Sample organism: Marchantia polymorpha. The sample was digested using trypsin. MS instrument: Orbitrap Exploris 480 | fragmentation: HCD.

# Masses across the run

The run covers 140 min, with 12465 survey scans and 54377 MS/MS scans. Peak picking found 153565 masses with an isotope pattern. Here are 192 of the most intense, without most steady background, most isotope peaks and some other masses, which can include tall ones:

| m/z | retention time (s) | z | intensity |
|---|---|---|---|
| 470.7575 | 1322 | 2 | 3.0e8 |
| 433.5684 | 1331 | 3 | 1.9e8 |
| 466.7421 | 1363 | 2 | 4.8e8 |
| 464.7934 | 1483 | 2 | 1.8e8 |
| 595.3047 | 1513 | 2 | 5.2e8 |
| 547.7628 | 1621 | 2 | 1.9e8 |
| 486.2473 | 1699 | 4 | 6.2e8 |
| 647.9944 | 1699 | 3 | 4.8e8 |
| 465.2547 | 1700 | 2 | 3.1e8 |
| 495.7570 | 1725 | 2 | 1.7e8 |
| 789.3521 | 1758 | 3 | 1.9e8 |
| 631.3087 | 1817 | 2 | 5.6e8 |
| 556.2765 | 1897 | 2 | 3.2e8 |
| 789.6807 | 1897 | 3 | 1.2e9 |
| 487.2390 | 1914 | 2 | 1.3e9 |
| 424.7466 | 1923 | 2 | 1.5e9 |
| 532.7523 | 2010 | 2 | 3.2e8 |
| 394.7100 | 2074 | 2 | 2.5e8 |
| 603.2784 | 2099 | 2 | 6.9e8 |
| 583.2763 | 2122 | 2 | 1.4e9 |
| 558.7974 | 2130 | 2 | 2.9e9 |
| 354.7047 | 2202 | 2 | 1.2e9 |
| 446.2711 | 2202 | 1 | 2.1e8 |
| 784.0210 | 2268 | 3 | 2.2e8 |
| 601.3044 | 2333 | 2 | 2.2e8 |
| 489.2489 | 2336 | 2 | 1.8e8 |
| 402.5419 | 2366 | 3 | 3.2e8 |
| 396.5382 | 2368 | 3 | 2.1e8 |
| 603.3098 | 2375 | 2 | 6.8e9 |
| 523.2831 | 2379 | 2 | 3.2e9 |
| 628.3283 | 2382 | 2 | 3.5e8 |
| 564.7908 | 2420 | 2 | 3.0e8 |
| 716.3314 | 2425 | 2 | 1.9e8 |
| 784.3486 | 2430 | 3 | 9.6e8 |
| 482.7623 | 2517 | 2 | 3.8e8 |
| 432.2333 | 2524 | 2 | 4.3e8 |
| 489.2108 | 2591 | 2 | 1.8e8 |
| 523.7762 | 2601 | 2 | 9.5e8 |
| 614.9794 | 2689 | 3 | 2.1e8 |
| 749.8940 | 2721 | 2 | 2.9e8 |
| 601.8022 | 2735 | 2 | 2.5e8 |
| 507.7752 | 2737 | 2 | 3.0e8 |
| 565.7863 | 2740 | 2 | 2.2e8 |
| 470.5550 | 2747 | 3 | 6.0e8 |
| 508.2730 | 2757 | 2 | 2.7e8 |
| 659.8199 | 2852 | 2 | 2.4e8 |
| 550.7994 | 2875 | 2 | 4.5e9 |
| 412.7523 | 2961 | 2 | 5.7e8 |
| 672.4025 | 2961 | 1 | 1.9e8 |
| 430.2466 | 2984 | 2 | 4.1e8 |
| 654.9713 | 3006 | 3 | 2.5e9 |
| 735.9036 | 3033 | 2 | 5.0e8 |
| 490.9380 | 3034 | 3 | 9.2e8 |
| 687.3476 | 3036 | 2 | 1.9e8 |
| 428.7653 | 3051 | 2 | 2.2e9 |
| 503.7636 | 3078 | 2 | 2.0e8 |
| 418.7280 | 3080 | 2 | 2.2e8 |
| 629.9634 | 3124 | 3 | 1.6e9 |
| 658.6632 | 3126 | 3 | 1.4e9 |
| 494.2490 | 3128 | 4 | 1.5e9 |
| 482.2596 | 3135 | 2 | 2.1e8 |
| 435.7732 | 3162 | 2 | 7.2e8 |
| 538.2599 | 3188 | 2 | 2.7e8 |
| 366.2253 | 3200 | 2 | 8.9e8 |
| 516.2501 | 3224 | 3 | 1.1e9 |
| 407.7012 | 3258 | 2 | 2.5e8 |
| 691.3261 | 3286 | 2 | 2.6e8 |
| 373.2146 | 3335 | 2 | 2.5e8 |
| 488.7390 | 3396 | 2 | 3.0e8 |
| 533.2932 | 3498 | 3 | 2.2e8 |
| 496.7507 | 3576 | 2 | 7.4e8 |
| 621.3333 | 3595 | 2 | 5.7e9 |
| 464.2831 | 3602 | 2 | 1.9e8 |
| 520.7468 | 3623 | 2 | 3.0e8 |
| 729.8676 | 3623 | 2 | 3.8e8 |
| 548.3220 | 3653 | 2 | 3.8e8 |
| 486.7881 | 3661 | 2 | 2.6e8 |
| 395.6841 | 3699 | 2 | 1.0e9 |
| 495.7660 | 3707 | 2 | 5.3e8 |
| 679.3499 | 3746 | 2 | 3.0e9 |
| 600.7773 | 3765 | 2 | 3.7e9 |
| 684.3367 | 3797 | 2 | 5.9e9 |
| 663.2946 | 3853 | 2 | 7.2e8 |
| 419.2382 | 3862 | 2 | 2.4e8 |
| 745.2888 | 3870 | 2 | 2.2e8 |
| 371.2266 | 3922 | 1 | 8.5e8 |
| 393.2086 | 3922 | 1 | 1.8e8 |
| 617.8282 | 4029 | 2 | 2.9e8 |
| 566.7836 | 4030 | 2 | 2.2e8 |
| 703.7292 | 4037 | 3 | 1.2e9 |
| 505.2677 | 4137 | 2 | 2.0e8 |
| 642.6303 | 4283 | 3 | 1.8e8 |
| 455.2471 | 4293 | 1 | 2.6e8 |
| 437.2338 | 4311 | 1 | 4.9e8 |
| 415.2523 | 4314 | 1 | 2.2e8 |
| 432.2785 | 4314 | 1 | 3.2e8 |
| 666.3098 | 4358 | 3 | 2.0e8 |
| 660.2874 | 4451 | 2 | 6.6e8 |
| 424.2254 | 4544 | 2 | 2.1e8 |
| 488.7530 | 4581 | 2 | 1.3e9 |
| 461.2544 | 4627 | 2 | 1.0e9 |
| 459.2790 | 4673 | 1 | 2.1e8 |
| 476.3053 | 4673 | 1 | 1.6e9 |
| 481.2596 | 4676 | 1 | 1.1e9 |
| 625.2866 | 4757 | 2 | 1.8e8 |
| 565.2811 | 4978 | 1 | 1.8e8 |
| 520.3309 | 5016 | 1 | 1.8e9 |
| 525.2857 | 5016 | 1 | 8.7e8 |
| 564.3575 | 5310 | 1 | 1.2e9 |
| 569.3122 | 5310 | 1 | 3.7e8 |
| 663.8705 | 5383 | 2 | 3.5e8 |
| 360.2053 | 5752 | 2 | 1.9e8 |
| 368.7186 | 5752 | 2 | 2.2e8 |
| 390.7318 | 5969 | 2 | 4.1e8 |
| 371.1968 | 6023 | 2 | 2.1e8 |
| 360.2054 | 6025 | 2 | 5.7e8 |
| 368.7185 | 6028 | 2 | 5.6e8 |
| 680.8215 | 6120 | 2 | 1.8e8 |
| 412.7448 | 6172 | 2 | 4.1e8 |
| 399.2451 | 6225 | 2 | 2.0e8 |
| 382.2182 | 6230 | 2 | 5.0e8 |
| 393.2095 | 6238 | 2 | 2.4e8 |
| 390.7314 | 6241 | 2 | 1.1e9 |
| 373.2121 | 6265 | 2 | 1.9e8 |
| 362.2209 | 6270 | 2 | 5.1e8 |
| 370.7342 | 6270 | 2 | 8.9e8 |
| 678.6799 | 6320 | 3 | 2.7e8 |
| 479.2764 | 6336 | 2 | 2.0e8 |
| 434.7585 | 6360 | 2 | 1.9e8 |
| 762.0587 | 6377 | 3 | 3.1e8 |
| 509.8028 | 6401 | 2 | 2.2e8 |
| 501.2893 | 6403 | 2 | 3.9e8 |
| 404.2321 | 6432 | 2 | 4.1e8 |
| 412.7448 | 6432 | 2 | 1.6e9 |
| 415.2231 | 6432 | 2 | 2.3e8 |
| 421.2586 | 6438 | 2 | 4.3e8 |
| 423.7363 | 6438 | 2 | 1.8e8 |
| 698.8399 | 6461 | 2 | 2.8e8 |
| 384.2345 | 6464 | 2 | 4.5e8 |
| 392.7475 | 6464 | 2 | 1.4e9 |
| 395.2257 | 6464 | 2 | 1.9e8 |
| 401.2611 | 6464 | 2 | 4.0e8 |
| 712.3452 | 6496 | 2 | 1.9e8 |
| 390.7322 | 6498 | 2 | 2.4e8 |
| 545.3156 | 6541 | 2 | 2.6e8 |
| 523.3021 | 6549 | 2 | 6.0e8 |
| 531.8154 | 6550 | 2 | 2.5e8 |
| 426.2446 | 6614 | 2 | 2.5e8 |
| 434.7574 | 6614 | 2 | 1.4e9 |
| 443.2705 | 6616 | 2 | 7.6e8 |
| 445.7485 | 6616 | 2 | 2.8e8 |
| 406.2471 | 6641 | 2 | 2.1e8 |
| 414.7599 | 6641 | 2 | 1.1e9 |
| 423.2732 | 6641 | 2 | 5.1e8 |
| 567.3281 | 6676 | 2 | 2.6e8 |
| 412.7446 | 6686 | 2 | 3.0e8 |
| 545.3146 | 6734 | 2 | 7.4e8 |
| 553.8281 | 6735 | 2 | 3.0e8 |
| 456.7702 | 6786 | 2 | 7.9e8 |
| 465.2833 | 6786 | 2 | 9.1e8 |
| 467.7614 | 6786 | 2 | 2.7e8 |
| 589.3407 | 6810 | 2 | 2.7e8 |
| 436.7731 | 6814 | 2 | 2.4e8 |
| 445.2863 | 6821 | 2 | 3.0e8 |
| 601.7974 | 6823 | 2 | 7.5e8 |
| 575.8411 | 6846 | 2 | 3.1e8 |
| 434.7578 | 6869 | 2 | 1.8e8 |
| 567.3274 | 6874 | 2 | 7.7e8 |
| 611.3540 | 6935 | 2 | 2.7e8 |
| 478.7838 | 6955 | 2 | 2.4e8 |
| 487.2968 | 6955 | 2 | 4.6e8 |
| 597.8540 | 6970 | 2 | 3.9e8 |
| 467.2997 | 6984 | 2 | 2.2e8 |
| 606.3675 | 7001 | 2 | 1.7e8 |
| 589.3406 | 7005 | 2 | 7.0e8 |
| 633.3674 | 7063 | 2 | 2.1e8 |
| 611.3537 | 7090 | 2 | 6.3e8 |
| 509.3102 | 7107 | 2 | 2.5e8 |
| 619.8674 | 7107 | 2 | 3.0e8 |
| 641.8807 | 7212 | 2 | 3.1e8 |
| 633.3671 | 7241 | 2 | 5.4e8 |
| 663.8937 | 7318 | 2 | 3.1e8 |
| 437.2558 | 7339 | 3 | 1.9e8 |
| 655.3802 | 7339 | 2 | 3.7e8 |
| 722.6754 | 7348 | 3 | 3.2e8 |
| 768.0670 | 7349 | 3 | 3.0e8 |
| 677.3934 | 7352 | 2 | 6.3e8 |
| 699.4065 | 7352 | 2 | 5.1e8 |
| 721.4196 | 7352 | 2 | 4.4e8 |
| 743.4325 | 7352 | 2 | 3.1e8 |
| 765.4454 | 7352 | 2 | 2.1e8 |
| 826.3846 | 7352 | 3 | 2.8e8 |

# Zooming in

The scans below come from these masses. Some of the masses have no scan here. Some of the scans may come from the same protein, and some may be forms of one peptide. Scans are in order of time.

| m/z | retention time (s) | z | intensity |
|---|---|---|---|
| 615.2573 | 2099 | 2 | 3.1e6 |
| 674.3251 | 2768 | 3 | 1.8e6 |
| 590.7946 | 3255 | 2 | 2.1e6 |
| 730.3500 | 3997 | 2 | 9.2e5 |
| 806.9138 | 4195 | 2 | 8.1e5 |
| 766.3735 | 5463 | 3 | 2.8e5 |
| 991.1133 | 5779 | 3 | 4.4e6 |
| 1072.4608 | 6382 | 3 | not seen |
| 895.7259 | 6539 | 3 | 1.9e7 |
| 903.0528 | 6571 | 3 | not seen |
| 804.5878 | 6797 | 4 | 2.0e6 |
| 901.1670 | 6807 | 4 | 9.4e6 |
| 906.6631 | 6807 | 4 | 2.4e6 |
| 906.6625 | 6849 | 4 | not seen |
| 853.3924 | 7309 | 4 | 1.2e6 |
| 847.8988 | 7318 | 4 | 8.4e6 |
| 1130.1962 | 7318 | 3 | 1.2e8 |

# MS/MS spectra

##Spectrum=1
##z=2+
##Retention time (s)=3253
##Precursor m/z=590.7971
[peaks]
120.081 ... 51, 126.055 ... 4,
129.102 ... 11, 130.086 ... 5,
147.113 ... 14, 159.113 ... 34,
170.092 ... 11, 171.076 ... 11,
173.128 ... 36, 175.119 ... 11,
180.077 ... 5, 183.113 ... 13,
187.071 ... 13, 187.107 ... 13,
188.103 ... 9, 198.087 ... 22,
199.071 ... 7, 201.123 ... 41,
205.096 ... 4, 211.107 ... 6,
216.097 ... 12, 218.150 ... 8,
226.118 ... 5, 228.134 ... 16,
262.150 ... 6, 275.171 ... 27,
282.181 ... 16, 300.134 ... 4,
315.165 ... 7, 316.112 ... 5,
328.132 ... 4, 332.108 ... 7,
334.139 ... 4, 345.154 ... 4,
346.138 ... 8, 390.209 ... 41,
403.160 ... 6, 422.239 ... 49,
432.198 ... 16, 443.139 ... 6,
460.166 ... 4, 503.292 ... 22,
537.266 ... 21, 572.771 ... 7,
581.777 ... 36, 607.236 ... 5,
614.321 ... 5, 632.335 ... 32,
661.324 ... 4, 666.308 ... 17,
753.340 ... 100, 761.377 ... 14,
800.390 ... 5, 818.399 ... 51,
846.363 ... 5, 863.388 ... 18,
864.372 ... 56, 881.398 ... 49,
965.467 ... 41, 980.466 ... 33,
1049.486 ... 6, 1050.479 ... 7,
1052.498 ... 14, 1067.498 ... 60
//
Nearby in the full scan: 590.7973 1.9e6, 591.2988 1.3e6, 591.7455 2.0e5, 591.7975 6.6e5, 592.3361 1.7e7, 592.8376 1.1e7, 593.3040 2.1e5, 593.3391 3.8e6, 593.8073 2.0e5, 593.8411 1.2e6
Likeliest peptide: ISVQSEDFGAK
ID confidence: secure
Source protein: Eukaryotic translation initiation factor 5B (AXG93_4242s1090, A0A176VVP8)
Peak annotations: 147.113 is y1, 218.150 is y2, 275.171 is y3, 422.239 is y4, 537.266 is y5, 666.308 is y6, 753.340 is y7, 881.398 is y8, 980.466 is y9, 1067.498 is y10, 201.123 is b2, 129.102 is y1-H2O, 130.086 is y1-NH3, 863.388 is y8-H2O, 864.372 is y8-NH3, 432.198 is y8-H2O(2+), 1049.486 is y10-H2O, 1050.479 is y10-NH3, 183.113 is b2-H2O, 282.181 is b3-H2O, 173.128 is a2, 159.113 is internal SV-CO, 187.107 is internal SV, 188.103 is internal QS-CO, 198.087 is internal QS-H2O, 205.096 is internal FG, 216.097 is internal QS, 228.134 is internal VQ, 315.165 is internal SVQ, 332.108 is internal SED, 460.166 is internal QSED, 120.081 is Imm-F

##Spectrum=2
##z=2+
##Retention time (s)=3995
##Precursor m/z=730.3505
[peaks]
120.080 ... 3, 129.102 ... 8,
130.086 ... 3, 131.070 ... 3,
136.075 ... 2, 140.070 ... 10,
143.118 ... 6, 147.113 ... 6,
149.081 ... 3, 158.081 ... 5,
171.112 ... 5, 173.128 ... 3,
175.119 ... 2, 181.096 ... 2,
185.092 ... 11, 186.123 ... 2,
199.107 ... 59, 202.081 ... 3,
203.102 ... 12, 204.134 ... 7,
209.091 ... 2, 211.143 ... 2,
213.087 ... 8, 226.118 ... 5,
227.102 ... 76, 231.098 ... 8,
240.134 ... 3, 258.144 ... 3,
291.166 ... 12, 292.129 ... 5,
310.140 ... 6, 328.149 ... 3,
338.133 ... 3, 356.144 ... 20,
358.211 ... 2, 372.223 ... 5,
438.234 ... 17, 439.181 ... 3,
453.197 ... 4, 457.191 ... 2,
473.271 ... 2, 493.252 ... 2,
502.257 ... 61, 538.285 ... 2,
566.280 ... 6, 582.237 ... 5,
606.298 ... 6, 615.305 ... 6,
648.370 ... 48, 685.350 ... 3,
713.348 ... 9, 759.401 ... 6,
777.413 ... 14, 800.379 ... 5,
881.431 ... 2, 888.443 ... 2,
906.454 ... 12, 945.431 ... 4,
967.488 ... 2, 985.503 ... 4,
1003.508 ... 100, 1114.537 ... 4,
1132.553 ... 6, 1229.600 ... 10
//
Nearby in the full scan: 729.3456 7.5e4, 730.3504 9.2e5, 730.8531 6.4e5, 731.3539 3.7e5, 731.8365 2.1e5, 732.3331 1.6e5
Likeliest peptide: ETPEPEEPIFSGK
ID confidence: secure
Source protein: Eukaryotic translation initiation factor 5B (AXG93_4242s1090, A0A176VVP8)
Peak annotations: 147.113 is y1, 204.134 is y2, 291.166 is y3, 438.234 is y4, 648.370 is y6, 777.413 is y7, 906.454 is y8, 1003.508 is y9, 502.257 is y9(2+), 1132.553 is y10, 1229.600 is y11, 615.305 is y11(2+), 231.098 is b2, 328.149 is b3, 457.191 is b4, 129.102 is y1-H2O, 130.086 is y1-NH3, 186.123 is y2-H2O, 759.401 is y7-H2O, 888.443 is y8-H2O, 985.503 is y9-H2O, 493.252 is y9-H2O(2+), 1114.537 is y10-H2O, 606.298 is y11-H2O(2+), 213.087 is b2-H2O, 310.140 is b3-H2O, 439.181 is b4-H2O, 203.102 is a2, 171.112 is internal TP-CO, 181.096 is internal TP-H2O, 199.107 is internal TP, 209.091 is internal PE-H2O, 211.143 is internal PI, 227.102 is internal PE, 292.129 is internal FSG, 338.133 is internal EPE-H2O, 356.144 is internal EPE, 358.211 is internal PIF, 453.197 is internal PEPE, 566.280 is internal PEEPI, 582.237 is internal PEPEE, 713.348 is internal PEEPIF, 120.080 is Imm-F

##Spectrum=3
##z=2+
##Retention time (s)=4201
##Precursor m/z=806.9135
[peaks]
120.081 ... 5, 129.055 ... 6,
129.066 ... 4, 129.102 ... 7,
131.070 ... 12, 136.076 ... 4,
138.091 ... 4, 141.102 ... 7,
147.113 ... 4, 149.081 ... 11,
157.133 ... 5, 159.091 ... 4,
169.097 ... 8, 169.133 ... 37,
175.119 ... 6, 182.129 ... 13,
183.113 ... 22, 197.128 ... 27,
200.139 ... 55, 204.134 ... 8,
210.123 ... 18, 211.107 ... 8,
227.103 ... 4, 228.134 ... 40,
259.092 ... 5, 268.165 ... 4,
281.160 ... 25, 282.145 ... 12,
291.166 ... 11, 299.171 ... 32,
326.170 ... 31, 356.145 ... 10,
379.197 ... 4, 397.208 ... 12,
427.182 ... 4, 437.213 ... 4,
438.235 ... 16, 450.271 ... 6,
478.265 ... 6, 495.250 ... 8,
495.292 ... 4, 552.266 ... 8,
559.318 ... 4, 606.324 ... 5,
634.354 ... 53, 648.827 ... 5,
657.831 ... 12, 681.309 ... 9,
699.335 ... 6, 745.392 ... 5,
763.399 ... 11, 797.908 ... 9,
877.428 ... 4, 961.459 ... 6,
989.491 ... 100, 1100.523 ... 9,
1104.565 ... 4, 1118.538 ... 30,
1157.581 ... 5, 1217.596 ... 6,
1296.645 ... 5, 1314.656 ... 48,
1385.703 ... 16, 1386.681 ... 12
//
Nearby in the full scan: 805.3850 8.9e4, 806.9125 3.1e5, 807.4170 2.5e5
Likeliest peptide: QVAPVEPEEPVFSGK
ID confidence: secure
Source protein: Eukaryotic translation initiation factor 5B (AXG93_4242s1090, A0A176VVP8)
Peak annotations: 147.113 is y1, 204.134 is y2, 291.166 is y3, 438.235 is y4, 634.354 is y6, 763.399 is y7, 989.491 is y9, 495.250 is y9(2+), 1118.538 is y10, 1217.596 is y11, 1314.656 is y12, 657.831 is y12(2+), 1385.703 is y13, 228.134 is b2, 299.171 is b3, 495.292 is b5, 129.102 is y1-H2O, 745.392 is y7-H2O, 1100.523 is y10-H2O, 1296.645 is y12-H2O, 648.827 is y12-H2O(2+), 210.123 is b2-H2O, 211.107 is b2-NH3, 281.160 is b3-H2O, 282.145 is b3-NH3, 379.197 is b4-NH3, 478.265 is b5-NH3, 606.324 is b6-H2O, 961.459 is b9-H2O, 1157.581 is b11-H2O, 200.139 is a2, 797.908 is prec-H2O(2+), 141.102 is internal AP-CO, 169.097 is internal AP, 169.133 is internal PV-CO, 197.128 is internal PV, 227.103 is internal EP, 259.092 is internal EE, 268.165 is internal VAP, 326.170 is internal PVE, 356.145 is internal EPE, 397.208 is internal APVE, 552.266 is internal PVEPE, 681.309 is internal PVEPEE, 699.335 is internal PEEPVF, 120.081 is Imm-F

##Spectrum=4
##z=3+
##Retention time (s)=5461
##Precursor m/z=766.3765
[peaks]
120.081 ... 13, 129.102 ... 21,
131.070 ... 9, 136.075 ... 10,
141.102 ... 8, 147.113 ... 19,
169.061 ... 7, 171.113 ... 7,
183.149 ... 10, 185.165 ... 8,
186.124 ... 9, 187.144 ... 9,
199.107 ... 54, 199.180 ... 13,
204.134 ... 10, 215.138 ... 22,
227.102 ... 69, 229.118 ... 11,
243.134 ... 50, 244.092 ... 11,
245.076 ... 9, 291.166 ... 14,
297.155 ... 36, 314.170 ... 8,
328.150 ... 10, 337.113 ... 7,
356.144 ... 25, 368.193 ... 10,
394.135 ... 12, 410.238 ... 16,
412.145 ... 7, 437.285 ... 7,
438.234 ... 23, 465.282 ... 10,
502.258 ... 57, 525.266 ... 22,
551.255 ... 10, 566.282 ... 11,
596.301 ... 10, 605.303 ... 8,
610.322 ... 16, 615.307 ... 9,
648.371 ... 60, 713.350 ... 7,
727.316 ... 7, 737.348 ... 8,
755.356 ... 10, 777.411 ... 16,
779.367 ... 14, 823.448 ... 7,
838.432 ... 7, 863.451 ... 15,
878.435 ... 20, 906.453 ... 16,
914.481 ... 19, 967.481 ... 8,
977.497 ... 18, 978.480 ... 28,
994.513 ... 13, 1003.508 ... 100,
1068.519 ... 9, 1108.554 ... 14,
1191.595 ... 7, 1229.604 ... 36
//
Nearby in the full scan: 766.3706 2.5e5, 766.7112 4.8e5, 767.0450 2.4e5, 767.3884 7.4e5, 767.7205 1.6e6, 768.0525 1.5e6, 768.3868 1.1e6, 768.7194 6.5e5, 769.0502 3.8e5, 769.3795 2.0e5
Against scan 2, this peptide measures about 837.42 Da heavier. Recurring here: that scan's y4, y6, y7, y8, y9, y9(2+), y11 and y11(2+). Shifted by that mass: scan 2's b2 to 1068.519 (b10 here).
Likeliest peptide: IEAPAQLDETPEPEEPIFSGK
ID confidence: secure
Source protein: Eukaryotic translation initiation factor 5B (AXG93_4242s1090, A0A176VVP8)
Peak annotations: 147.113 is y1, 204.134 is y2, 291.166 is y3, 438.234 is y4, 648.371 is y6, 777.411 is y7, 906.453 is y8, 1003.508 is y9, 502.258 is y9(2+), 1229.604 is y11, 615.307 is y11(2+), 243.134 is b2, 314.170 is b3, 610.322 is b6, 838.432 is b8, 967.481 is b9, 1068.519 is b10, 129.102 is y1-H2O, 186.124 is y2-H2O, 215.138 is a2, 171.113 is internal TP-CO, 199.107 is internal TP, 227.102 is internal PE, 229.118 is internal LD, 245.076 is internal DE, 297.155 is internal PAQ, 328.150 is internal ETP, 356.144 is internal EPE, 368.193 is internal APAQ, 410.238 is internal PAQL, 525.266 is internal PAQLD, 566.282 is internal PEEPI, 713.350 is internal PEEPIF, 120.081 is Imm-F

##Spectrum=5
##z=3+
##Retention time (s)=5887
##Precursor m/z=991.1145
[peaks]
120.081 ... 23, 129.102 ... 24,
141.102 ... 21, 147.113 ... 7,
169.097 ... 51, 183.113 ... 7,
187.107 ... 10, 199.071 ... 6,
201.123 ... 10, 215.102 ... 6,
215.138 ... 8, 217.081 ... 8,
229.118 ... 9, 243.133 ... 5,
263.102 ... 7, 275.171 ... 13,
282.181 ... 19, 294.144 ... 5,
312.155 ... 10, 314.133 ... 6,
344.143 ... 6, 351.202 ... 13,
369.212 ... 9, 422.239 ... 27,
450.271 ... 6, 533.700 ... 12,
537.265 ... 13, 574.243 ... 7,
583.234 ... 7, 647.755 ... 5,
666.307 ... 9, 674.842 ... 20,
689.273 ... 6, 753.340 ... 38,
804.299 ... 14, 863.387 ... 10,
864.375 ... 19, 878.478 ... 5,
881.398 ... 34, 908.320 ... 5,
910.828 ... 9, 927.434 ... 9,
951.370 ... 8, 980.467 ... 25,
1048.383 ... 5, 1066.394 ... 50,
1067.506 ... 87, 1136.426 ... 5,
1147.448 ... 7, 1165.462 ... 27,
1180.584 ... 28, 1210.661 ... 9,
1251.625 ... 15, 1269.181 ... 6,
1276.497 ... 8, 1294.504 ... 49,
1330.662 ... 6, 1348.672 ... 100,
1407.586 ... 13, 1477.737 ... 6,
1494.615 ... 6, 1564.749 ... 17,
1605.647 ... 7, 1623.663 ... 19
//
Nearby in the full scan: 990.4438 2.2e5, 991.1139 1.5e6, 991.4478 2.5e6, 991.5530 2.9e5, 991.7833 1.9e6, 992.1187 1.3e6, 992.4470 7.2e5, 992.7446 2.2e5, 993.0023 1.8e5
Against scan 1, this peptide measures about 1790.74 Da heavier. Shared peaks include scan 1's y3, y4, y5, y6, y7, y8, y9 and y10.
Likeliest peptide: GTKGDDDDFDVEISEPAISVQSEDFGAK
ID confidence: secure
Source protein: Eukaryotic translation initiation factor 5B (AXG93_4242s1090, A0A176VVP8)
Peak annotations: 147.113 is y1, 275.171 is y3, 422.239 is y4, 537.265 is y5, 666.307 is y6, 753.340 is y7, 881.398 is y8, 980.467 is y9, 1067.506 is y10, 1180.584 is y11, 1251.625 is y12, 1348.672 is y13, 674.842 is y13(2+), 1564.749 is y15, 574.243 is b6, 689.273 is b7, 804.299 is b8, 951.370 is b9, 1066.394 is b10, 533.700 is b10(2+), 1165.462 is b11, 583.234 is b11(2+), 1294.504 is b12, 647.755 is b12(2+), 1407.586 is b13, 1494.615 is b14, 1623.663 is b15, 129.102 is y1-H2O, 201.123 is y2-NH3, 863.387 is y8-H2O, 864.375 is y8-NH3, 1330.662 is y13-H2O, 1048.383 is b10-H2O, 1147.448 is b11-H2O, 1276.497 is b12-H2O, 1605.647 is b15-H2O, 141.102 is internal PA-CO, 169.097 is internal PA, 187.107 is internal SV, 199.071 is internal SE-H2O, 215.102 is internal DV, 215.138 is internal EI-CO, 217.081 is internal SE, 229.118 is internal VE, 243.133 is internal EI, 263.102 is internal DF, 282.181 is internal PAI, 314.133 is internal SEP, 344.143 is internal DVE, 369.212 is internal PAIS, 120.081 is Imm-F

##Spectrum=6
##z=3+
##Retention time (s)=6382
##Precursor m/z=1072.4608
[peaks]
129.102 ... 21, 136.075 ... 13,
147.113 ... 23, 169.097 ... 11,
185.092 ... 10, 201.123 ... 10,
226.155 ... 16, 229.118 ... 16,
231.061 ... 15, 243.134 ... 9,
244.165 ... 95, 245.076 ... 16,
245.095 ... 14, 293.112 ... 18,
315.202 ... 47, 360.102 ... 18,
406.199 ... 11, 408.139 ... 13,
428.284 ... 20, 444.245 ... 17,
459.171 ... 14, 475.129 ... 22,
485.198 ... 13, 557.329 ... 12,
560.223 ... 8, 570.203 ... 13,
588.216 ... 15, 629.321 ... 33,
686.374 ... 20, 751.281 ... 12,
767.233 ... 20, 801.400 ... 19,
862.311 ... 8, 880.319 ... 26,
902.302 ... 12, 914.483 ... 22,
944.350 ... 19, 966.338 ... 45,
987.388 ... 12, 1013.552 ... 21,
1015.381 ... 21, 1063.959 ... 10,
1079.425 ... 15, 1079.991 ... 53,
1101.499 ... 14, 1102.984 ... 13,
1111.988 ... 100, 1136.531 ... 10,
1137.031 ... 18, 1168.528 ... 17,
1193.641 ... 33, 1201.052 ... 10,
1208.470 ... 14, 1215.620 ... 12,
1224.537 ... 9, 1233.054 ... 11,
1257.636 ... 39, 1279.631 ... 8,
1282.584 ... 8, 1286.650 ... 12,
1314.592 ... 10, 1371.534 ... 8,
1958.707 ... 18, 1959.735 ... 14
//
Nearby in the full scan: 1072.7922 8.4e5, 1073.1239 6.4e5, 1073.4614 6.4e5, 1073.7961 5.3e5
Likeliest peptide: LDDDEYELPGSNEAGSEDPM(ox)VIDELEAPK, carrying a sodium ion in place of a proton (+21.982 Da) at an undetermined site
ID confidence: probable
Source protein: Eukaryotic translation initiation factor 5B (AXG93_4242s1090, A0A176VVP8)
Peak annotations: 147.113 is y1, 244.165 is y2, 315.202 is y3, 444.245 is y4, 557.329 is y5, 686.374 is y6, 801.400 is y7, 914.483 is y8, 1013.552 is y9, 1257.636 is y11, 629.321 is y11(2+), 1111.988 is y21(2+), 1168.528 is y22(2+), 1233.054 is y23(2+), 1314.592 is y24(2+), 229.118 is b2, 459.171 is b4, 588.216 is b5, 751.281 is b6, 880.319 is b7, 129.102 is y1-H2O, 226.155 is y2-H2O, 1193.641 is y11-CH4SO, 1079.991 is y21-CH4SO(2+), 1102.984 is y21-H2O(2+), 1136.531 is y22-CH4SO(2+), 1201.052 is y23-CH4SO(2+), 1224.537 is y23-NH3(2+), 1282.584 is y24-CH4SO(2+), 570.203 is b5-H2O, 862.311 is b7-H2O, 201.123 is a2, 560.223 is a5, 169.097 is internal AP, 231.061 is internal DD, 243.134 is internal EL, 245.076 is internal DE, 245.095 is internal PM(ox), 293.112 is internal EY, 360.102 is internal DDE, 406.199 is internal YEL, 408.139 is internal DEY, 475.129 is internal DDDE, 136.075 is Imm-Y, 1137.031 is y22-CH4SO(2+) iso1

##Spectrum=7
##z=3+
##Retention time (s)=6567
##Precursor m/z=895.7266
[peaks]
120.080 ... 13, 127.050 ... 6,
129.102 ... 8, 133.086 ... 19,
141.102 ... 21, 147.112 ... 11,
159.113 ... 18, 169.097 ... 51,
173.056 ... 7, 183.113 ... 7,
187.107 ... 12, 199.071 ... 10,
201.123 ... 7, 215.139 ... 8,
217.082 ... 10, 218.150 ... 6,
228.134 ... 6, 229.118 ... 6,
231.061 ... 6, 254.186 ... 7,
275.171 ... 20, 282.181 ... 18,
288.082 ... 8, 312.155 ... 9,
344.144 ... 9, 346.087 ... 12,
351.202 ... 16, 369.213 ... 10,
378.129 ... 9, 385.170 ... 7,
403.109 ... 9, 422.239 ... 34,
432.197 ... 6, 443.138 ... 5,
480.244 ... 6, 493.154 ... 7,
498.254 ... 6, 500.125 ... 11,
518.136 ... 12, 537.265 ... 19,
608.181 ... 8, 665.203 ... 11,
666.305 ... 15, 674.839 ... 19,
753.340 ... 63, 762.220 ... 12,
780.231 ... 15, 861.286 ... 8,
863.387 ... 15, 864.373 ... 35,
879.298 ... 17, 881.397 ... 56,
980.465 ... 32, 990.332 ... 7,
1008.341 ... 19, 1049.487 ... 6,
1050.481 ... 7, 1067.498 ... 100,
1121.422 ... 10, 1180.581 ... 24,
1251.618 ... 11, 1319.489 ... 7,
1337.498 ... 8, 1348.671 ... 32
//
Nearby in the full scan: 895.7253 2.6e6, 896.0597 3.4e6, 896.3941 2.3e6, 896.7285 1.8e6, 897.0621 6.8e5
Relative to scan 5, this peptide measures about 286.16 Da lighter. Shared peaks include that scan's y7, y8, y9, y10, y11, y12, y13 and y13(2+). Moved by the same mass: that scan's b6 to 288.082 (b3 here), b7 to 403.109 (b4 here), b8 to 518.136 (b5 here), b9 to 665.203 (b6 here), b10 to 780.231 (b7 here).
Likeliest peptide: GDDDDFDVEISEPAISVQSEDFGAK
ID confidence: secure
Source protein: Eukaryotic translation initiation factor 5B (AXG93_4242s1090, A0A176VVP8)
Peak annotations: 147.112 is y1, 218.150 is y2, 275.171 is y3, 422.239 is y4, 537.265 is y5, 666.305 is y6, 753.340 is y7, 881.397 is y8, 980.465 is y9, 1067.498 is y10, 1180.581 is y11, 1251.618 is y12, 1348.671 is y13, 674.839 is y13(2+), 173.056 is b2, 288.082 is b3, 403.109 is b4, 518.136 is b5, 665.203 is b6, 780.231 is b7, 879.298 is b8, 1008.341 is b9, 1121.422 is b10, 1337.498 is b12, 129.102 is y1-H2O, 201.123 is y2-NH3, 863.387 is y8-H2O, 864.373 is y8-NH3, 432.197 is y8-H2O(2+), 1049.487 is y10-H2O, 1050.481 is y10-NH3, 500.125 is b5-H2O, 762.220 is b7-H2O, 861.286 is b8-H2O, 990.332 is b9-H2O, 1319.489 is b12-H2O, 141.102 is internal PA-CO, 159.113 is internal SV-CO, 169.097 is internal PA, 187.107 is internal SV, 199.071 is internal SE-H2O, 217.082 is internal SE, 228.134 is internal VQ, 229.118 is internal VE, 231.061 is internal DD, 282.181 is internal PAI, 344.144 is internal DVE, 346.087 is internal DDD, 369.213 is internal PAIS, 378.129 is internal DDF, 385.170 is internal SEPA, 493.154 is internal DDDF, 120.080 is Imm-F

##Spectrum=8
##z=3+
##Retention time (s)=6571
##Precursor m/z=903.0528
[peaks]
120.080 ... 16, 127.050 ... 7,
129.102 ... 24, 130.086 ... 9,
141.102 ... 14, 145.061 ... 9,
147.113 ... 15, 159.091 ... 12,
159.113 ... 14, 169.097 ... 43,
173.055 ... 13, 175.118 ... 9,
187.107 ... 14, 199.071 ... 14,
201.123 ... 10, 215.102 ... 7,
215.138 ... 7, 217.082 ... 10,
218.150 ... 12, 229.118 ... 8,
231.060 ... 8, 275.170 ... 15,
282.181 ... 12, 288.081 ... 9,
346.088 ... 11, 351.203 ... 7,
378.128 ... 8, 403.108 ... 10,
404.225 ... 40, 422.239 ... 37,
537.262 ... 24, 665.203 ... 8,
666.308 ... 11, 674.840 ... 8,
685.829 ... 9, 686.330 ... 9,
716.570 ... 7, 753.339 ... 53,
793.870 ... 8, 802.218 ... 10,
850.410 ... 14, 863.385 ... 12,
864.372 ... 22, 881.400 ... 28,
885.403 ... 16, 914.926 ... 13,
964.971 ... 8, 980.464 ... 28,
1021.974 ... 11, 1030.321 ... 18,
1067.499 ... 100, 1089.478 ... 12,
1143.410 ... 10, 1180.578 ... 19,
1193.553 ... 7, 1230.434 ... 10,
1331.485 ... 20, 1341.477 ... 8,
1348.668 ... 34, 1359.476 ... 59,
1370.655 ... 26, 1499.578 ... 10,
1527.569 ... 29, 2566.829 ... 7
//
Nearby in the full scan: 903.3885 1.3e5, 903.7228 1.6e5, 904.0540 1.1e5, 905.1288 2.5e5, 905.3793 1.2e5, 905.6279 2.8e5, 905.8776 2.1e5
Against scan 7, the neutral mass is about 21.98 Da heavier. Recurring here: scan 7's y6, y7, y8, y9, y10, y11, y13 and y13(2+). Moved by the same mass: that scan's b9 to 1030.321, b10 to 1143.410, b12 to 1359.476.
Likeliest peptide: GDDDDFDVEISEPAISVQSEDFGAK + a sodium ion in place of a proton (+21.982 Da) (site open)
ID confidence: probable
Source protein: Eukaryotic translation initiation factor 5B (AXG93_4242s1090, A0A176VVP8)
Peak annotations: 147.113 is y1, 218.150 is y2, 275.170 is y3, 422.239 is y4, 537.262 is y5, 666.308 is y6, 753.339 is y7, 881.400 is y8, 980.464 is y9, 1067.499 is y10, 1180.578 is y11, 1348.668 is y13, 674.840 is y13(2+), 914.926 is y17(2+), 1021.974 is y19(2+), 173.055 is b2, 288.081 is b3, 403.108 is b4, 665.203 is b6, 1030.321 is b9, 1143.410 is b10, 1230.434 is b11, 1359.476 is b12, 1527.569 is b14, 129.102 is y1-H2O, 130.086 is y1-NH3, 201.123 is y2-NH3, 404.225 is y4-H2O, 863.385 is y8-H2O, 864.372 is y8-NH3, 1341.477 is b12-H2O, 145.061 is a2, 1331.485 is a12, 1499.578 is a14, 141.102 is internal PA-CO, 159.113 is internal SV-CO, 169.097 is internal PA, 187.107 is internal SV, 199.071 is internal SE-H2O, 215.102 is internal DV, 217.082 is internal SE, 231.060 is internal DD, 282.181 is internal PAI, 346.088 is internal DDD, 378.128 is internal DDF, 120.080 is Imm-F

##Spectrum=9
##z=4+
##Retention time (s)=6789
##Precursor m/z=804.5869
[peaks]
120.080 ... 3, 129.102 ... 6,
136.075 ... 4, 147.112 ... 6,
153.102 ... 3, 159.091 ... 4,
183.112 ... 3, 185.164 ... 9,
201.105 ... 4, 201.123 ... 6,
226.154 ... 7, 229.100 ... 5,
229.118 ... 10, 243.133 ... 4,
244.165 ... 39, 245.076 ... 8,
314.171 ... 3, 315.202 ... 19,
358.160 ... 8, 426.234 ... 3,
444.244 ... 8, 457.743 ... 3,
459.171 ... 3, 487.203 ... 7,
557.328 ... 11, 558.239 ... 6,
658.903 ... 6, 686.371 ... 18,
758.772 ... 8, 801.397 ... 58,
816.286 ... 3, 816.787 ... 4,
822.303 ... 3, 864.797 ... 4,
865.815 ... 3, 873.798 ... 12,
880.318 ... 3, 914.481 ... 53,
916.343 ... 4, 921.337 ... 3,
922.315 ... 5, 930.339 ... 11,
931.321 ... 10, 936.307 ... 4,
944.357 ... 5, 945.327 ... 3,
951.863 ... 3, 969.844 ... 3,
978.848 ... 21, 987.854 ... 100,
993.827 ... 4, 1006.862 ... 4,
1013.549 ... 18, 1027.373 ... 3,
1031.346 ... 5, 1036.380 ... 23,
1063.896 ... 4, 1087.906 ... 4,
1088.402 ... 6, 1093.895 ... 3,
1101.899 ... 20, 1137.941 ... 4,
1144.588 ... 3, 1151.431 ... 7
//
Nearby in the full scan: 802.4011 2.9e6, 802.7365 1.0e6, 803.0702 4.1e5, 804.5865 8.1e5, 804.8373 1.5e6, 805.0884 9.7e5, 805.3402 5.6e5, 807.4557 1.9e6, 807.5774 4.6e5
Likeliest peptide: LDDDEYELPGSNEAGSEDPMVIDELEAPK, carrying a calcium ion in place of two protons (+37.947 Da) at an undetermined site
ID confidence: uncertain
Source protein: Eukaryotic translation initiation factor 5B (AXG93_4242s1090, A0A176VVP8), if the peptide is right
Peak annotations: 147.112 is y1, 244.165 is y2, 315.202 is y3, 444.244 is y4, 557.328 is y5, 686.371 is y6, 801.397 is y7, 914.481 is y8, 457.743 is y8(2+), 1013.549 is y9, 1144.588 is y10, 229.118 is b2, 459.171 is b4, 1031.346 is b8, 129.102 is y1-H2O, 226.154 is y2-H2O, 426.234 is y4-H2O, 201.123 is a2, 201.105 is internal PM-CO, 229.100 is internal PM, 243.133 is internal EL, 245.076 is internal DE, 314.171 is internal LEA, 358.160 is internal IDE, 487.203 is internal DELE, 136.075 is Imm-Y

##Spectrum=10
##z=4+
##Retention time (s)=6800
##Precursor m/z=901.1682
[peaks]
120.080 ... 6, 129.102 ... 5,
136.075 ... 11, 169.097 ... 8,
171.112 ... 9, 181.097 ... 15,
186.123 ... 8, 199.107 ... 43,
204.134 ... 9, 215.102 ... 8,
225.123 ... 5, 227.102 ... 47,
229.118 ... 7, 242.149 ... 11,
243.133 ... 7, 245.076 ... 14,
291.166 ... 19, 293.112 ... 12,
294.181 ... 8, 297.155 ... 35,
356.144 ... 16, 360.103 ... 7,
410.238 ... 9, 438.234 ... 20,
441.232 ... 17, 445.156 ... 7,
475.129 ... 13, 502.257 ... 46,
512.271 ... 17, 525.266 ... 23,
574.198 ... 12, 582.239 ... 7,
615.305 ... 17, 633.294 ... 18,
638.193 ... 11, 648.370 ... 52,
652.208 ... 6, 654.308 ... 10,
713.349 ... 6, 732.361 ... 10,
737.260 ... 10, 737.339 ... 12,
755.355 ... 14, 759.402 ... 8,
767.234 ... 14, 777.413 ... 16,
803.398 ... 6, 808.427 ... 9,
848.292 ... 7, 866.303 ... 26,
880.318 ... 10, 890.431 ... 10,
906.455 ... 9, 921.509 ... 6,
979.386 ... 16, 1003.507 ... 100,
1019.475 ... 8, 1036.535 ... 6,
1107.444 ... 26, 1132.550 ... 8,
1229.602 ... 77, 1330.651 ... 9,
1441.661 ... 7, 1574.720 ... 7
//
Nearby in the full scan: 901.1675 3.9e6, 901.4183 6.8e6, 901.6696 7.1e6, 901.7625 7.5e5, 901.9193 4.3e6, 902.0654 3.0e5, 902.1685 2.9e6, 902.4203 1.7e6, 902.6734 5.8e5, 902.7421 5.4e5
Against scan 4, the neutral mass is about 1304.54 Da heavier. Recurring here: that scan's y4, y6, y7, y8, y9, y9(2+), y11 and y11(2+).
Likeliest peptide: VDDDEYELQPTIEAPAQLDETPEPEEPIFSGK
ID confidence: secure
Source protein: Eukaryotic translation initiation factor 5B (AXG93_4242s1090, A0A176VVP8)
Peak annotations: 204.134 is y2, 291.166 is y3, 438.234 is y4, 648.370 is y6, 777.413 is y7, 906.455 is y8, 1003.507 is y9, 502.257 is y9(2+), 1132.550 is y10, 1229.602 is y11, 615.305 is y11(2+), 1330.651 is y12, 1574.720 is y14, 215.102 is b2, 445.156 is b4, 574.198 is b5, 737.260 is b6, 866.303 is b7, 979.386 is b8, 1107.444 is b9, 129.102 is y1-H2O, 186.123 is y2-H2O, 759.402 is y7-H2O, 1019.475 is y19-NH3(2+), 848.292 is b7-H2O, 169.097 is internal AP, 171.112 is internal PT-CO, 181.097 is internal PT-H2O, 199.107 is internal PT, 225.123 is internal EL-H2O, 227.102 is internal PE, 229.118 is internal LD, 242.149 is internal LQ, 243.133 is internal EL, 245.076 is internal DE, 293.112 is internal EY, 297.155 is internal PAQ, 356.144 is internal EPE, 360.103 is internal DDE, 410.238 is internal PAQL, 441.232 is internal PTIE, 475.129 is internal DDDE, 512.271 is internal PTIEA, 525.266 is internal PAQLD, 582.239 is internal PEPEE, 654.308 is internal PAQLDE, 713.349 is internal PEEPIF, 120.080 is Imm-F, 136.075 is Imm-Y

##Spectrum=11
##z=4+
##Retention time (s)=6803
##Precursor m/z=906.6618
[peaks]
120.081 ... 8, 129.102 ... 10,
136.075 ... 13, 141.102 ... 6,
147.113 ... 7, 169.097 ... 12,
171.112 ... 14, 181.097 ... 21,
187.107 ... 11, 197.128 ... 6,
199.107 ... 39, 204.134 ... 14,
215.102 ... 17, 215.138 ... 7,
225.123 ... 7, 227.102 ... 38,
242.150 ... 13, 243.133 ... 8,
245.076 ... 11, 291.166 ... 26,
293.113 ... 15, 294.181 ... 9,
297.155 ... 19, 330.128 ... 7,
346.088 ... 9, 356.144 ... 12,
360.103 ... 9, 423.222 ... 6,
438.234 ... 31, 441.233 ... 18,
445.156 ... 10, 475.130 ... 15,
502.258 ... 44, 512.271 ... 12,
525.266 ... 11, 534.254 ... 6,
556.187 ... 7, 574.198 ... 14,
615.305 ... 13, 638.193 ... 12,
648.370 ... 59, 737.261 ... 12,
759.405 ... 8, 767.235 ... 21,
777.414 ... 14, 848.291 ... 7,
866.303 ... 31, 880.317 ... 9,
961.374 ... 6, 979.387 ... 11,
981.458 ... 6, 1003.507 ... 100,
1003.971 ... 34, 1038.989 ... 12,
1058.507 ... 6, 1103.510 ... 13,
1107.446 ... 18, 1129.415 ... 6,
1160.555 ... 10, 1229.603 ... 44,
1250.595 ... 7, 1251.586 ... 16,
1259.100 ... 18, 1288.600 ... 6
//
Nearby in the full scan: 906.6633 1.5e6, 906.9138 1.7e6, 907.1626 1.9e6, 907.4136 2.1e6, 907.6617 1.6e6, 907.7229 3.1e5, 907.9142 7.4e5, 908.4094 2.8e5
Relative to scan 10, this peptide measures about 21.97 Da heavier. The peaks in common include scan 10's y3, y4, y6, y7, y9, y9(2+), y11 and y11(2+).
Likeliest peptide: VDDDEYELQPTIEAPAQLDETPEPEEPIFSGK, carrying a sodium ion in place of a proton (+21.982 Da) at an undetermined site
ID confidence: probable
Source protein: Eukaryotic translation initiation factor 5B (AXG93_4242s1090, A0A176VVP8)
Peak annotations: 147.113 is y1, 204.134 is y2, 291.166 is y3, 438.234 is y4, 648.370 is y6, 777.414 is y7, 1003.507 is y9, 502.258 is y9(2+), 1229.603 is y11, 615.305 is y11(2+), 1038.989 is y19(2+), 1103.510 is y20(2+), 1259.100 is y23(2+), 215.102 is b2, 330.128 is b3, 445.156 is b4, 574.198 is b5, 737.261 is b6, 866.303 is b7, 979.387 is b8, 1107.446 is b9, 129.102 is y1-H2O, 759.405 is y7-H2O, 1250.595 is y23-NH3(2+), 556.187 is b5-H2O, 848.291 is b7-H2O, 961.374 is b8-H2O, 187.107 is a2, 141.102 is internal AP-CO, 169.097 is internal AP, 171.112 is internal PT-CO, 181.097 is internal PT-H2O, 197.128 is internal TI-H2O, 199.107 is internal PT, 215.138 is internal TI, 225.123 is internal EL-H2O, 227.102 is internal PE, 242.150 is internal LQ, 243.133 is internal EL, 245.076 is internal DE, 293.113 is internal EY, 297.155 is internal PAQ, 346.088 is internal DDD, 356.144 is internal EPE, 360.103 is internal DDE, 441.233 is internal PTIE, 475.130 is internal DDDE, 512.271 is internal PTIEA, 525.266 is internal PAQLD, 534.254 is internal YELQ, 120.081 is Imm-F, 136.075 is Imm-Y

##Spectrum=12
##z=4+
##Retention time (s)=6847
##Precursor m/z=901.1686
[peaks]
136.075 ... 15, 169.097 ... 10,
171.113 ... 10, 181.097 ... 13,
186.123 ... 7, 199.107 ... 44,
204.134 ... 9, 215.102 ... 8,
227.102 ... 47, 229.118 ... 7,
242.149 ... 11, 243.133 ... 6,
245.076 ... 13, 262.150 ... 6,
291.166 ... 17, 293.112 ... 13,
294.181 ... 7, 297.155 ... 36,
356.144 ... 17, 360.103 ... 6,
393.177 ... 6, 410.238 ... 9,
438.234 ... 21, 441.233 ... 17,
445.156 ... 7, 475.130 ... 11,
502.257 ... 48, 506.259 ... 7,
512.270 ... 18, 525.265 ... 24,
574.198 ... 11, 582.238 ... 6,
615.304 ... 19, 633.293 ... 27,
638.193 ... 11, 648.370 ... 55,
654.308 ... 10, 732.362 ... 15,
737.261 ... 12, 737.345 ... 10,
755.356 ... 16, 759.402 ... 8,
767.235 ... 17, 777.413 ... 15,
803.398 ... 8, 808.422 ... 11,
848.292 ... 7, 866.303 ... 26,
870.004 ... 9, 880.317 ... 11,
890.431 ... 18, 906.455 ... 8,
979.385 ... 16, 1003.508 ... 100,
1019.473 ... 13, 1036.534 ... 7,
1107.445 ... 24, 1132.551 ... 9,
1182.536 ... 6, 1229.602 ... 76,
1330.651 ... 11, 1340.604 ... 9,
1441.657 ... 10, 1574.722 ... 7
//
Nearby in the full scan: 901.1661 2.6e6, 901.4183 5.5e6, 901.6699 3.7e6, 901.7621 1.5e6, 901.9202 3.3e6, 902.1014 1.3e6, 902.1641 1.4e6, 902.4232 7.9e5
The same precursor as scan 10. The peaks in common include scan 10's y8, y9, y9(2+), y10, y11, y11(2+), y12 and y14.
Likeliest peptide: VDDDEYELQPTIEAPAQLDETPEPEEPIFSGK
ID confidence: secure
Source protein: Eukaryotic translation initiation factor 5B (AXG93_4242s1090, A0A176VVP8)
Peak annotations: 204.134 is y2, 291.166 is y3, 438.234 is y4, 648.370 is y6, 777.413 is y7, 906.455 is y8, 1003.508 is y9, 502.257 is y9(2+), 1132.551 is y10, 1229.602 is y11, 615.304 is y11(2+), 1330.651 is y12, 1574.722 is y14, 215.102 is b2, 445.156 is b4, 574.198 is b5, 737.261 is b6, 866.303 is b7, 979.385 is b8, 1107.445 is b9, 186.123 is y2-H2O, 759.402 is y7-H2O, 848.292 is b7-H2O, 169.097 is internal AP, 171.113 is internal PT-CO, 181.097 is internal PT-H2O, 199.107 is internal PT, 227.102 is internal PE, 229.118 is internal LD, 242.149 is internal LQ, 243.133 is internal EL, 245.076 is internal DE, 293.112 is internal EY, 297.155 is internal PAQ, 356.144 is internal EPE, 360.103 is internal DDE, 410.238 is internal PAQL, 441.233 is internal PTIE, 475.130 is internal DDDE, 512.270 is internal PTIEA, 525.265 is internal PAQLD, 582.238 is internal PEPEE, 654.308 is internal PAQLDE, 136.075 is Imm-Y

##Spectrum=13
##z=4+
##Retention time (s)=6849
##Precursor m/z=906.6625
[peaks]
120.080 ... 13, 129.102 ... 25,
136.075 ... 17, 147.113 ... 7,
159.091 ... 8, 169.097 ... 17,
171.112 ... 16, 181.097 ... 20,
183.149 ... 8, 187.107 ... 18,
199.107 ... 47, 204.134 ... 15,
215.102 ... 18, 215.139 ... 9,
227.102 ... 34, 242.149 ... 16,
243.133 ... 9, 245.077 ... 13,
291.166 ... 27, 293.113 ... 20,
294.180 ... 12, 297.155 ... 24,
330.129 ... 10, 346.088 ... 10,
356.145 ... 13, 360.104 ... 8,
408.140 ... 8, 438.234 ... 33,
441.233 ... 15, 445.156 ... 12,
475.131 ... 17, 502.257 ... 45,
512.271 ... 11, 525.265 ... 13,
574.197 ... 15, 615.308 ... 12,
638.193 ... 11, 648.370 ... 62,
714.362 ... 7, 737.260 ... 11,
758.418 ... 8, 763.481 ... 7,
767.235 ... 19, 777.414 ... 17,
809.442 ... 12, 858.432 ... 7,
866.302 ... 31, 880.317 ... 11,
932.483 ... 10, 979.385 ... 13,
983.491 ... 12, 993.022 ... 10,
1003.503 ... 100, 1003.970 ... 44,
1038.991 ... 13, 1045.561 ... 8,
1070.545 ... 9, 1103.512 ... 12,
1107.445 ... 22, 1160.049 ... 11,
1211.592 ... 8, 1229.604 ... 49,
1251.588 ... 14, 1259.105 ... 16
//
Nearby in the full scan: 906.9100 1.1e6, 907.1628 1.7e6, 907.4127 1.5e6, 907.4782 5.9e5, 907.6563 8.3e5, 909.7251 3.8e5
Same precursor as scan 11. A modification may sit on another residue here, which would move the fragments between the two sites. The peaks in common include scan 11's y7, y9, y9(2+), y11, y11(2+), y19(2+), y20(2+) and y23(2+).
Likeliest peptide: VDDDEYELQPTIEAPAQLDETPEPEEPIFSGK + a sodium ion in place of a proton (+21.982 Da) (site open)
ID confidence: probable
Source protein: Eukaryotic translation initiation factor 5B (AXG93_4242s1090, A0A176VVP8)
Peak annotations: 147.113 is y1, 204.134 is y2, 291.166 is y3, 438.234 is y4, 648.370 is y6, 777.414 is y7, 1003.503 is y9, 502.257 is y9(2+), 1229.604 is y11, 615.308 is y11(2+), 1038.991 is y19(2+), 1103.512 is y20(2+), 1160.049 is y21(2+), 1259.105 is y23(2+), 215.102 is b2, 330.129 is b3, 445.156 is b4, 574.197 is b5, 737.260 is b6, 866.302 is b7, 979.385 is b8, 1107.445 is b9, 129.102 is y1-H2O, 1211.592 is y11-H2O, 187.107 is a2, 169.097 is internal AP, 171.112 is internal PT-CO, 181.097 is internal PT-H2O, 199.107 is internal PT, 215.139 is internal TI, 227.102 is internal PE, 242.149 is internal LQ, 243.133 is internal EL, 245.077 is internal DE, 293.113 is internal EY, 297.155 is internal PAQ, 346.088 is internal DDD, 356.145 is internal EPE, 360.104 is internal DDE, 408.140 is internal DEY, 441.233 is internal PTIE, 475.131 is internal DDDE, 512.271 is internal PTIEA, 120.080 is Imm-F, 136.075 is Imm-Y

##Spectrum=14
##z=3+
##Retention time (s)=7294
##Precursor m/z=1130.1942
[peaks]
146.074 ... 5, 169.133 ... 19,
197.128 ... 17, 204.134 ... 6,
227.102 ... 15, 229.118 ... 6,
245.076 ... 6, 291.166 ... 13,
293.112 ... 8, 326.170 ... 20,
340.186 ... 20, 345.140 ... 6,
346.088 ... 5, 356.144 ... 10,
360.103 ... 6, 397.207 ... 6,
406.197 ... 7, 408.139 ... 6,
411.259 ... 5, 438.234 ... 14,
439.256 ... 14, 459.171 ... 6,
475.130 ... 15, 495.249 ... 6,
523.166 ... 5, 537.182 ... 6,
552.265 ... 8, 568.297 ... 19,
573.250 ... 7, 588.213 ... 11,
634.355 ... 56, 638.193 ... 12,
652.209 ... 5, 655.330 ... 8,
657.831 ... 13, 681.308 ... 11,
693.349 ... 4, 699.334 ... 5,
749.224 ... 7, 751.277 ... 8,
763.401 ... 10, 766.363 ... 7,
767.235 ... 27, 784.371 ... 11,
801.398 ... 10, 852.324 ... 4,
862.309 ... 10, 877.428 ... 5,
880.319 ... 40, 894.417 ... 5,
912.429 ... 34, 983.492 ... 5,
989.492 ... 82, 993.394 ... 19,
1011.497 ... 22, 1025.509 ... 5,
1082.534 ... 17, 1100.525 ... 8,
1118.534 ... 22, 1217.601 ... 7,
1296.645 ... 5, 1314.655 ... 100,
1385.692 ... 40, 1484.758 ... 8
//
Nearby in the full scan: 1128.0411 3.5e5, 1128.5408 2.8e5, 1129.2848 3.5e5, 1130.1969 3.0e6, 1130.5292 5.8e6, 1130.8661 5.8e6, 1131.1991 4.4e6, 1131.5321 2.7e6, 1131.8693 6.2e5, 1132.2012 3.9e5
Compared with scan 3, the neutral mass is about 1775.75 Da heavier. Shared peaks include that scan's y7, y9, y9(2+), y10, y11, y12, y12(2+) and y13.
Likeliest peptide: IDDDEYEIPELVESEQVAPVEPEEPVFSGK
ID confidence: secure
Source protein: Eukaryotic translation initiation factor 5B (AXG93_4242s1090, A0A176VVP8)
Peak annotations: 204.134 is y2, 291.166 is y3, 438.234 is y4, 634.355 is y6, 763.401 is y7, 989.492 is y9, 495.249 is y9(2+), 1118.534 is y10, 1217.601 is y11, 1314.655 is y12, 657.831 is y12(2+), 1385.692 is y13, 693.349 is y13(2+), 1484.758 is y14, 229.118 is b2, 459.171 is b4, 588.213 is b5, 751.277 is b6, 880.319 is b7, 993.394 is b8, 1100.525 is y10-H2O, 1296.645 is y12-H2O, 862.309 is b7-H2O, 852.324 is a7, 169.133 is internal PV-CO, 197.128 is internal PV, 227.102 is internal PE, 245.076 is internal DE, 293.112 is internal EY, 326.170 is internal PVE, 340.186 is internal EIP, 345.140 is internal SEQ, 346.088 is internal DDD, 356.144 is internal EPE, 360.103 is internal DDE, 397.207 is internal APVE, 406.197 is internal YEI, 408.139 is internal DEY, 439.256 is internal PELV, 475.130 is internal DDDE, 523.166 is internal DDEY, 537.182 is internal DEYE, 552.265 is internal PVEPE, 568.297 is internal PELVE, 655.330 is internal PELVES, 681.308 is internal PVEPEE, 699.334 is internal PEEPVF

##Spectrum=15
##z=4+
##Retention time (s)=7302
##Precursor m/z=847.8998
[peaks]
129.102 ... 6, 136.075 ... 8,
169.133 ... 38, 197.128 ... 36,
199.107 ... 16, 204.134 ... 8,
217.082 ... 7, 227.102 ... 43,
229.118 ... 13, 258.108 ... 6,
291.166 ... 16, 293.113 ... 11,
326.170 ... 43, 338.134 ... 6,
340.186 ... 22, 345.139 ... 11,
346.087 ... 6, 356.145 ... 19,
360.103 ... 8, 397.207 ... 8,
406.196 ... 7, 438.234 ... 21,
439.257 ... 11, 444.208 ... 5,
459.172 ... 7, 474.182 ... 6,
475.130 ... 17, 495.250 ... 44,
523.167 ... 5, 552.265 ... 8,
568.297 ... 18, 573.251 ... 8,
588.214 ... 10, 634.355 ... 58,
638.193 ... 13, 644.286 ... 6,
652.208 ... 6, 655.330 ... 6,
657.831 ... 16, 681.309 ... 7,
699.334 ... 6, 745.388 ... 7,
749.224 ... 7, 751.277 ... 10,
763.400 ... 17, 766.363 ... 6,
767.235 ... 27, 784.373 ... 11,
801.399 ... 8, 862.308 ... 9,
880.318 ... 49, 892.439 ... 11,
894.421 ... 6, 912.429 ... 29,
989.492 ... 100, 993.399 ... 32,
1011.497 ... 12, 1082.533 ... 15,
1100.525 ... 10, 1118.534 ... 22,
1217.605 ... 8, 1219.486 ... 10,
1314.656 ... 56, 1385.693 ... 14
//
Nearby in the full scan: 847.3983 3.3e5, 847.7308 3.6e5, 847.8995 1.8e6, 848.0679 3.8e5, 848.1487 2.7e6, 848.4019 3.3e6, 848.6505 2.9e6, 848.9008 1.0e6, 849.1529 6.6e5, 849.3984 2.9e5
Same neutral mass as scan 14, at another charge and at about the same time. Shared peaks include scan 14's y7, y9, y9(2+), y10, y11, y12, y12(2+) and y13.
Likeliest peptide: IDDDEYEIPELVESEQVAPVEPEEPVFSGK
ID confidence: secure
Source protein: Eukaryotic translation initiation factor 5B (AXG93_4242s1090, A0A176VVP8)
Peak annotations: 204.134 is y2, 291.166 is y3, 438.234 is y4, 634.355 is y6, 763.400 is y7, 892.439 is y8, 989.492 is y9, 495.250 is y9(2+), 1118.534 is y10, 1217.605 is y11, 1314.656 is y12, 657.831 is y12(2+), 1385.693 is y13, 229.118 is b2, 459.172 is b4, 588.214 is b5, 751.277 is b6, 880.318 is b7, 993.399 is b8, 129.102 is y1-H2O, 745.388 is y7-H2O, 1100.525 is y10-H2O, 862.308 is b7-H2O, 169.133 is internal PV-CO, 197.128 is internal PV, 199.107 is internal PE-CO, 217.082 is internal ES, 227.102 is internal PE, 258.108 is internal EQ, 293.113 is internal EY, 326.170 is internal PVE, 338.134 is internal EPE-H2O, 340.186 is internal EIP, 345.139 is internal SEQ, 346.087 is internal DDD, 356.145 is internal EPE, 360.103 is internal DDE, 397.207 is internal APVE, 406.196 is internal YEI, 439.257 is internal PELV, 444.208 is internal SEQV, 474.182 is internal ESEQ, 475.130 is internal DDDE, 523.167 is internal DDEY, 552.265 is internal PVEPE, 568.297 is internal PELVE, 655.330 is internal PELVES, 681.309 is internal PVEPEE, 699.334 is internal PEEPVF, 136.075 is Imm-Y

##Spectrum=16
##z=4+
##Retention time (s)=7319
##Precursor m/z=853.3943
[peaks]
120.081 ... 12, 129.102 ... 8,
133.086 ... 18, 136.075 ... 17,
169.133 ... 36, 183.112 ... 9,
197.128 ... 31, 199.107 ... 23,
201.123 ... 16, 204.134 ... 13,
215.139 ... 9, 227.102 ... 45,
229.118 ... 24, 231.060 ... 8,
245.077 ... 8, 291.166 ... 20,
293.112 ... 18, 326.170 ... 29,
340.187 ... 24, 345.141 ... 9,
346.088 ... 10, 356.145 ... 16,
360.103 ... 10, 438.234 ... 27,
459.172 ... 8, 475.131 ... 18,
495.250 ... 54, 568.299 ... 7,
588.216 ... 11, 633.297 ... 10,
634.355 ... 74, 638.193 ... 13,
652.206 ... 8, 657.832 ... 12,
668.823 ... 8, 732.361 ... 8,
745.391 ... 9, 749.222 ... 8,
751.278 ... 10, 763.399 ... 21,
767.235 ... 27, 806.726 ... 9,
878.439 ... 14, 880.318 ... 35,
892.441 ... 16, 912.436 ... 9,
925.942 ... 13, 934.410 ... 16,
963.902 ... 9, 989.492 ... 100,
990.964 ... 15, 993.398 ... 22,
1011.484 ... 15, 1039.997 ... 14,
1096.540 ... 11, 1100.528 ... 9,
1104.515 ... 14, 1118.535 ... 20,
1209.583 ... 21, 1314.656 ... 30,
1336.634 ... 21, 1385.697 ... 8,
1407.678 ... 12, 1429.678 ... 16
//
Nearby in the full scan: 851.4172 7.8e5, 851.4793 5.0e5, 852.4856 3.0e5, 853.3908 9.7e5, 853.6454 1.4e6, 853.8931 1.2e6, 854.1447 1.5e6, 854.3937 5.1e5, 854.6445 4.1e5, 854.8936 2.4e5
Compared with scan 15, the neutral mass is about 21.98 Da heavier. Recurring here: scan 15's y2, y3, y4, y6, y7, y8, y9 and y9(2+). Shifted by that mass, divided by the ion's charge: that scan's y12 to 1336.634, y12(2+) to 668.823, y13 to 1407.678.
Likeliest peptide: IDDDEYEIPELVESEQVAPVEPEEPVFSGK with a sodium ion in place of a proton (+21.982 Da) (unlocalised)
ID confidence: probable
Source protein: Eukaryotic translation initiation factor 5B (AXG93_4242s1090, A0A176VVP8)
Peak annotations: 204.134 is y2, 291.166 is y3, 438.234 is y4, 634.355 is y6, 763.399 is y7, 892.441 is y8, 989.492 is y9, 495.250 is y9(2+), 1336.634 is y12, 668.823 is y12(2+), 1407.678 is y13, 925.942 is y17(2+), 1039.997 is y19(2+), 1096.540 is y20(2+), 1209.583 is y22(2+), 229.118 is b2, 459.172 is b4, 588.216 is b5, 751.278 is b6, 880.318 is b7, 993.398 is b8, 129.102 is y1-H2O, 745.391 is y7-H2O, 201.123 is a2, 169.133 is internal PV-CO, 197.128 is internal PV, 199.107 is internal PE-CO, 227.102 is internal PE, 231.060 is internal DD, 245.077 is internal DE, 293.112 is internal EY, 326.170 is internal EPV, 340.187 is internal EIP, 345.141 is internal SEQ, 346.088 is internal DDD, 356.145 is internal PEE, 360.103 is internal DDE, 475.131 is internal DDDE, 568.299 is internal PELVE, 120.081 is Imm-F, 136.075 is Imm-Y

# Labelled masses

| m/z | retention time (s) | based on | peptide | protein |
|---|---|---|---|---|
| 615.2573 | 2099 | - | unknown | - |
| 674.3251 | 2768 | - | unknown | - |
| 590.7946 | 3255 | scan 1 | ISVQSEDFGAK | Eukaryotic translation initiation factor 5B (A0A176VVP8) |
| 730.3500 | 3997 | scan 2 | ETPEPEEPIFSGK | Eukaryotic translation initiation factor 5B (A0A176VVP8) |
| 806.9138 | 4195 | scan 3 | QVAPVEPEEPVFSGK | Eukaryotic translation initiation factor 5B (A0A176VVP8) |
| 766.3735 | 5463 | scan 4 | IEAPAQLDETPEPEEPIFSGK | Eukaryotic translation initiation factor 5B (A0A176VVP8) |
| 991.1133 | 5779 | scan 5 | GTKGDDDDFDVEISEPAISVQSEDFGAK | Eukaryotic translation initiation factor 5B (A0A176VVP8) |
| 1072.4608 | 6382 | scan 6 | LDDDEYELPGSNEAGSEDPM(ox)VIDELEAPK with a sodium ion in place of a proton (+21.982 Da); the site is not settled | Eukaryotic translation initiation factor 5B (A0A176VVP8) |
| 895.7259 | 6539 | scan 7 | GDDDDFDVEISEPAISVQSEDFGAK | Eukaryotic translation initiation factor 5B (A0A176VVP8) |
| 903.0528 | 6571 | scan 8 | GDDDDFDVEISEPAISVQSEDFGAK + a sodium ion in place of a proton (+21.982 Da) (site open) | Eukaryotic translation initiation factor 5B (A0A176VVP8) |
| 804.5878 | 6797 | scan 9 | LDDDEYELPGSNEAGSEDPMVIDELEAPK and a calcium ion in place of two protons (+37.947 Da), position not fixed by the fragments (only a guess) | Eukaryotic translation initiation factor 5B (A0A176VVP8), if the peptide is right |
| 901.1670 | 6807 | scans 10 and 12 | VDDDEYELQPTIEAPAQLDETPEPEEPIFSGK | Eukaryotic translation initiation factor 5B (A0A176VVP8) |
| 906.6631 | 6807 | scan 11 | VDDDEYELQPTIEAPAQLDETPEPEEPIFSGK with a sodium ion in place of a proton (+21.982 Da) (unlocalised) | Eukaryotic translation initiation factor 5B (A0A176VVP8) |
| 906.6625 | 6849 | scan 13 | VDDDEYELQPTIEAPAQLDETPEPEEPIFSGK and a sodium ion in place of a proton (+21.982 Da), position not fixed by the fragments | Eukaryotic translation initiation factor 5B (A0A176VVP8) |
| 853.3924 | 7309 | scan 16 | IDDDEYEIPELVESEQVAPVEPEEPVFSGK with a sodium ion in place of a proton (+21.982 Da); the site is not settled | Eukaryotic translation initiation factor 5B (A0A176VVP8) |
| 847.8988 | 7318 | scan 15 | IDDDEYEIPELVESEQVAPVEPEEPVFSGK | Eukaryotic translation initiation factor 5B (A0A176VVP8) |
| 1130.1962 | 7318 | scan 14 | IDDDEYEIPELVESEQVAPVEPEEPVFSGK | Eukaryotic translation initiation factor 5B (A0A176VVP8) |

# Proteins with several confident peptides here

- Scans 1, 2, 3, 4, 5, 6, 7, 8, 10, 11, 12, 13, 14, 15 and 16: 9 peptides of Eukaryotic translation initiation factor 5B (AXG93_4242s1090, A0A176VVP8). These scans cover residues 172-199, 212-241, 254-285 and 298-326 of its 1601 residues. Scan 9 may belong here too.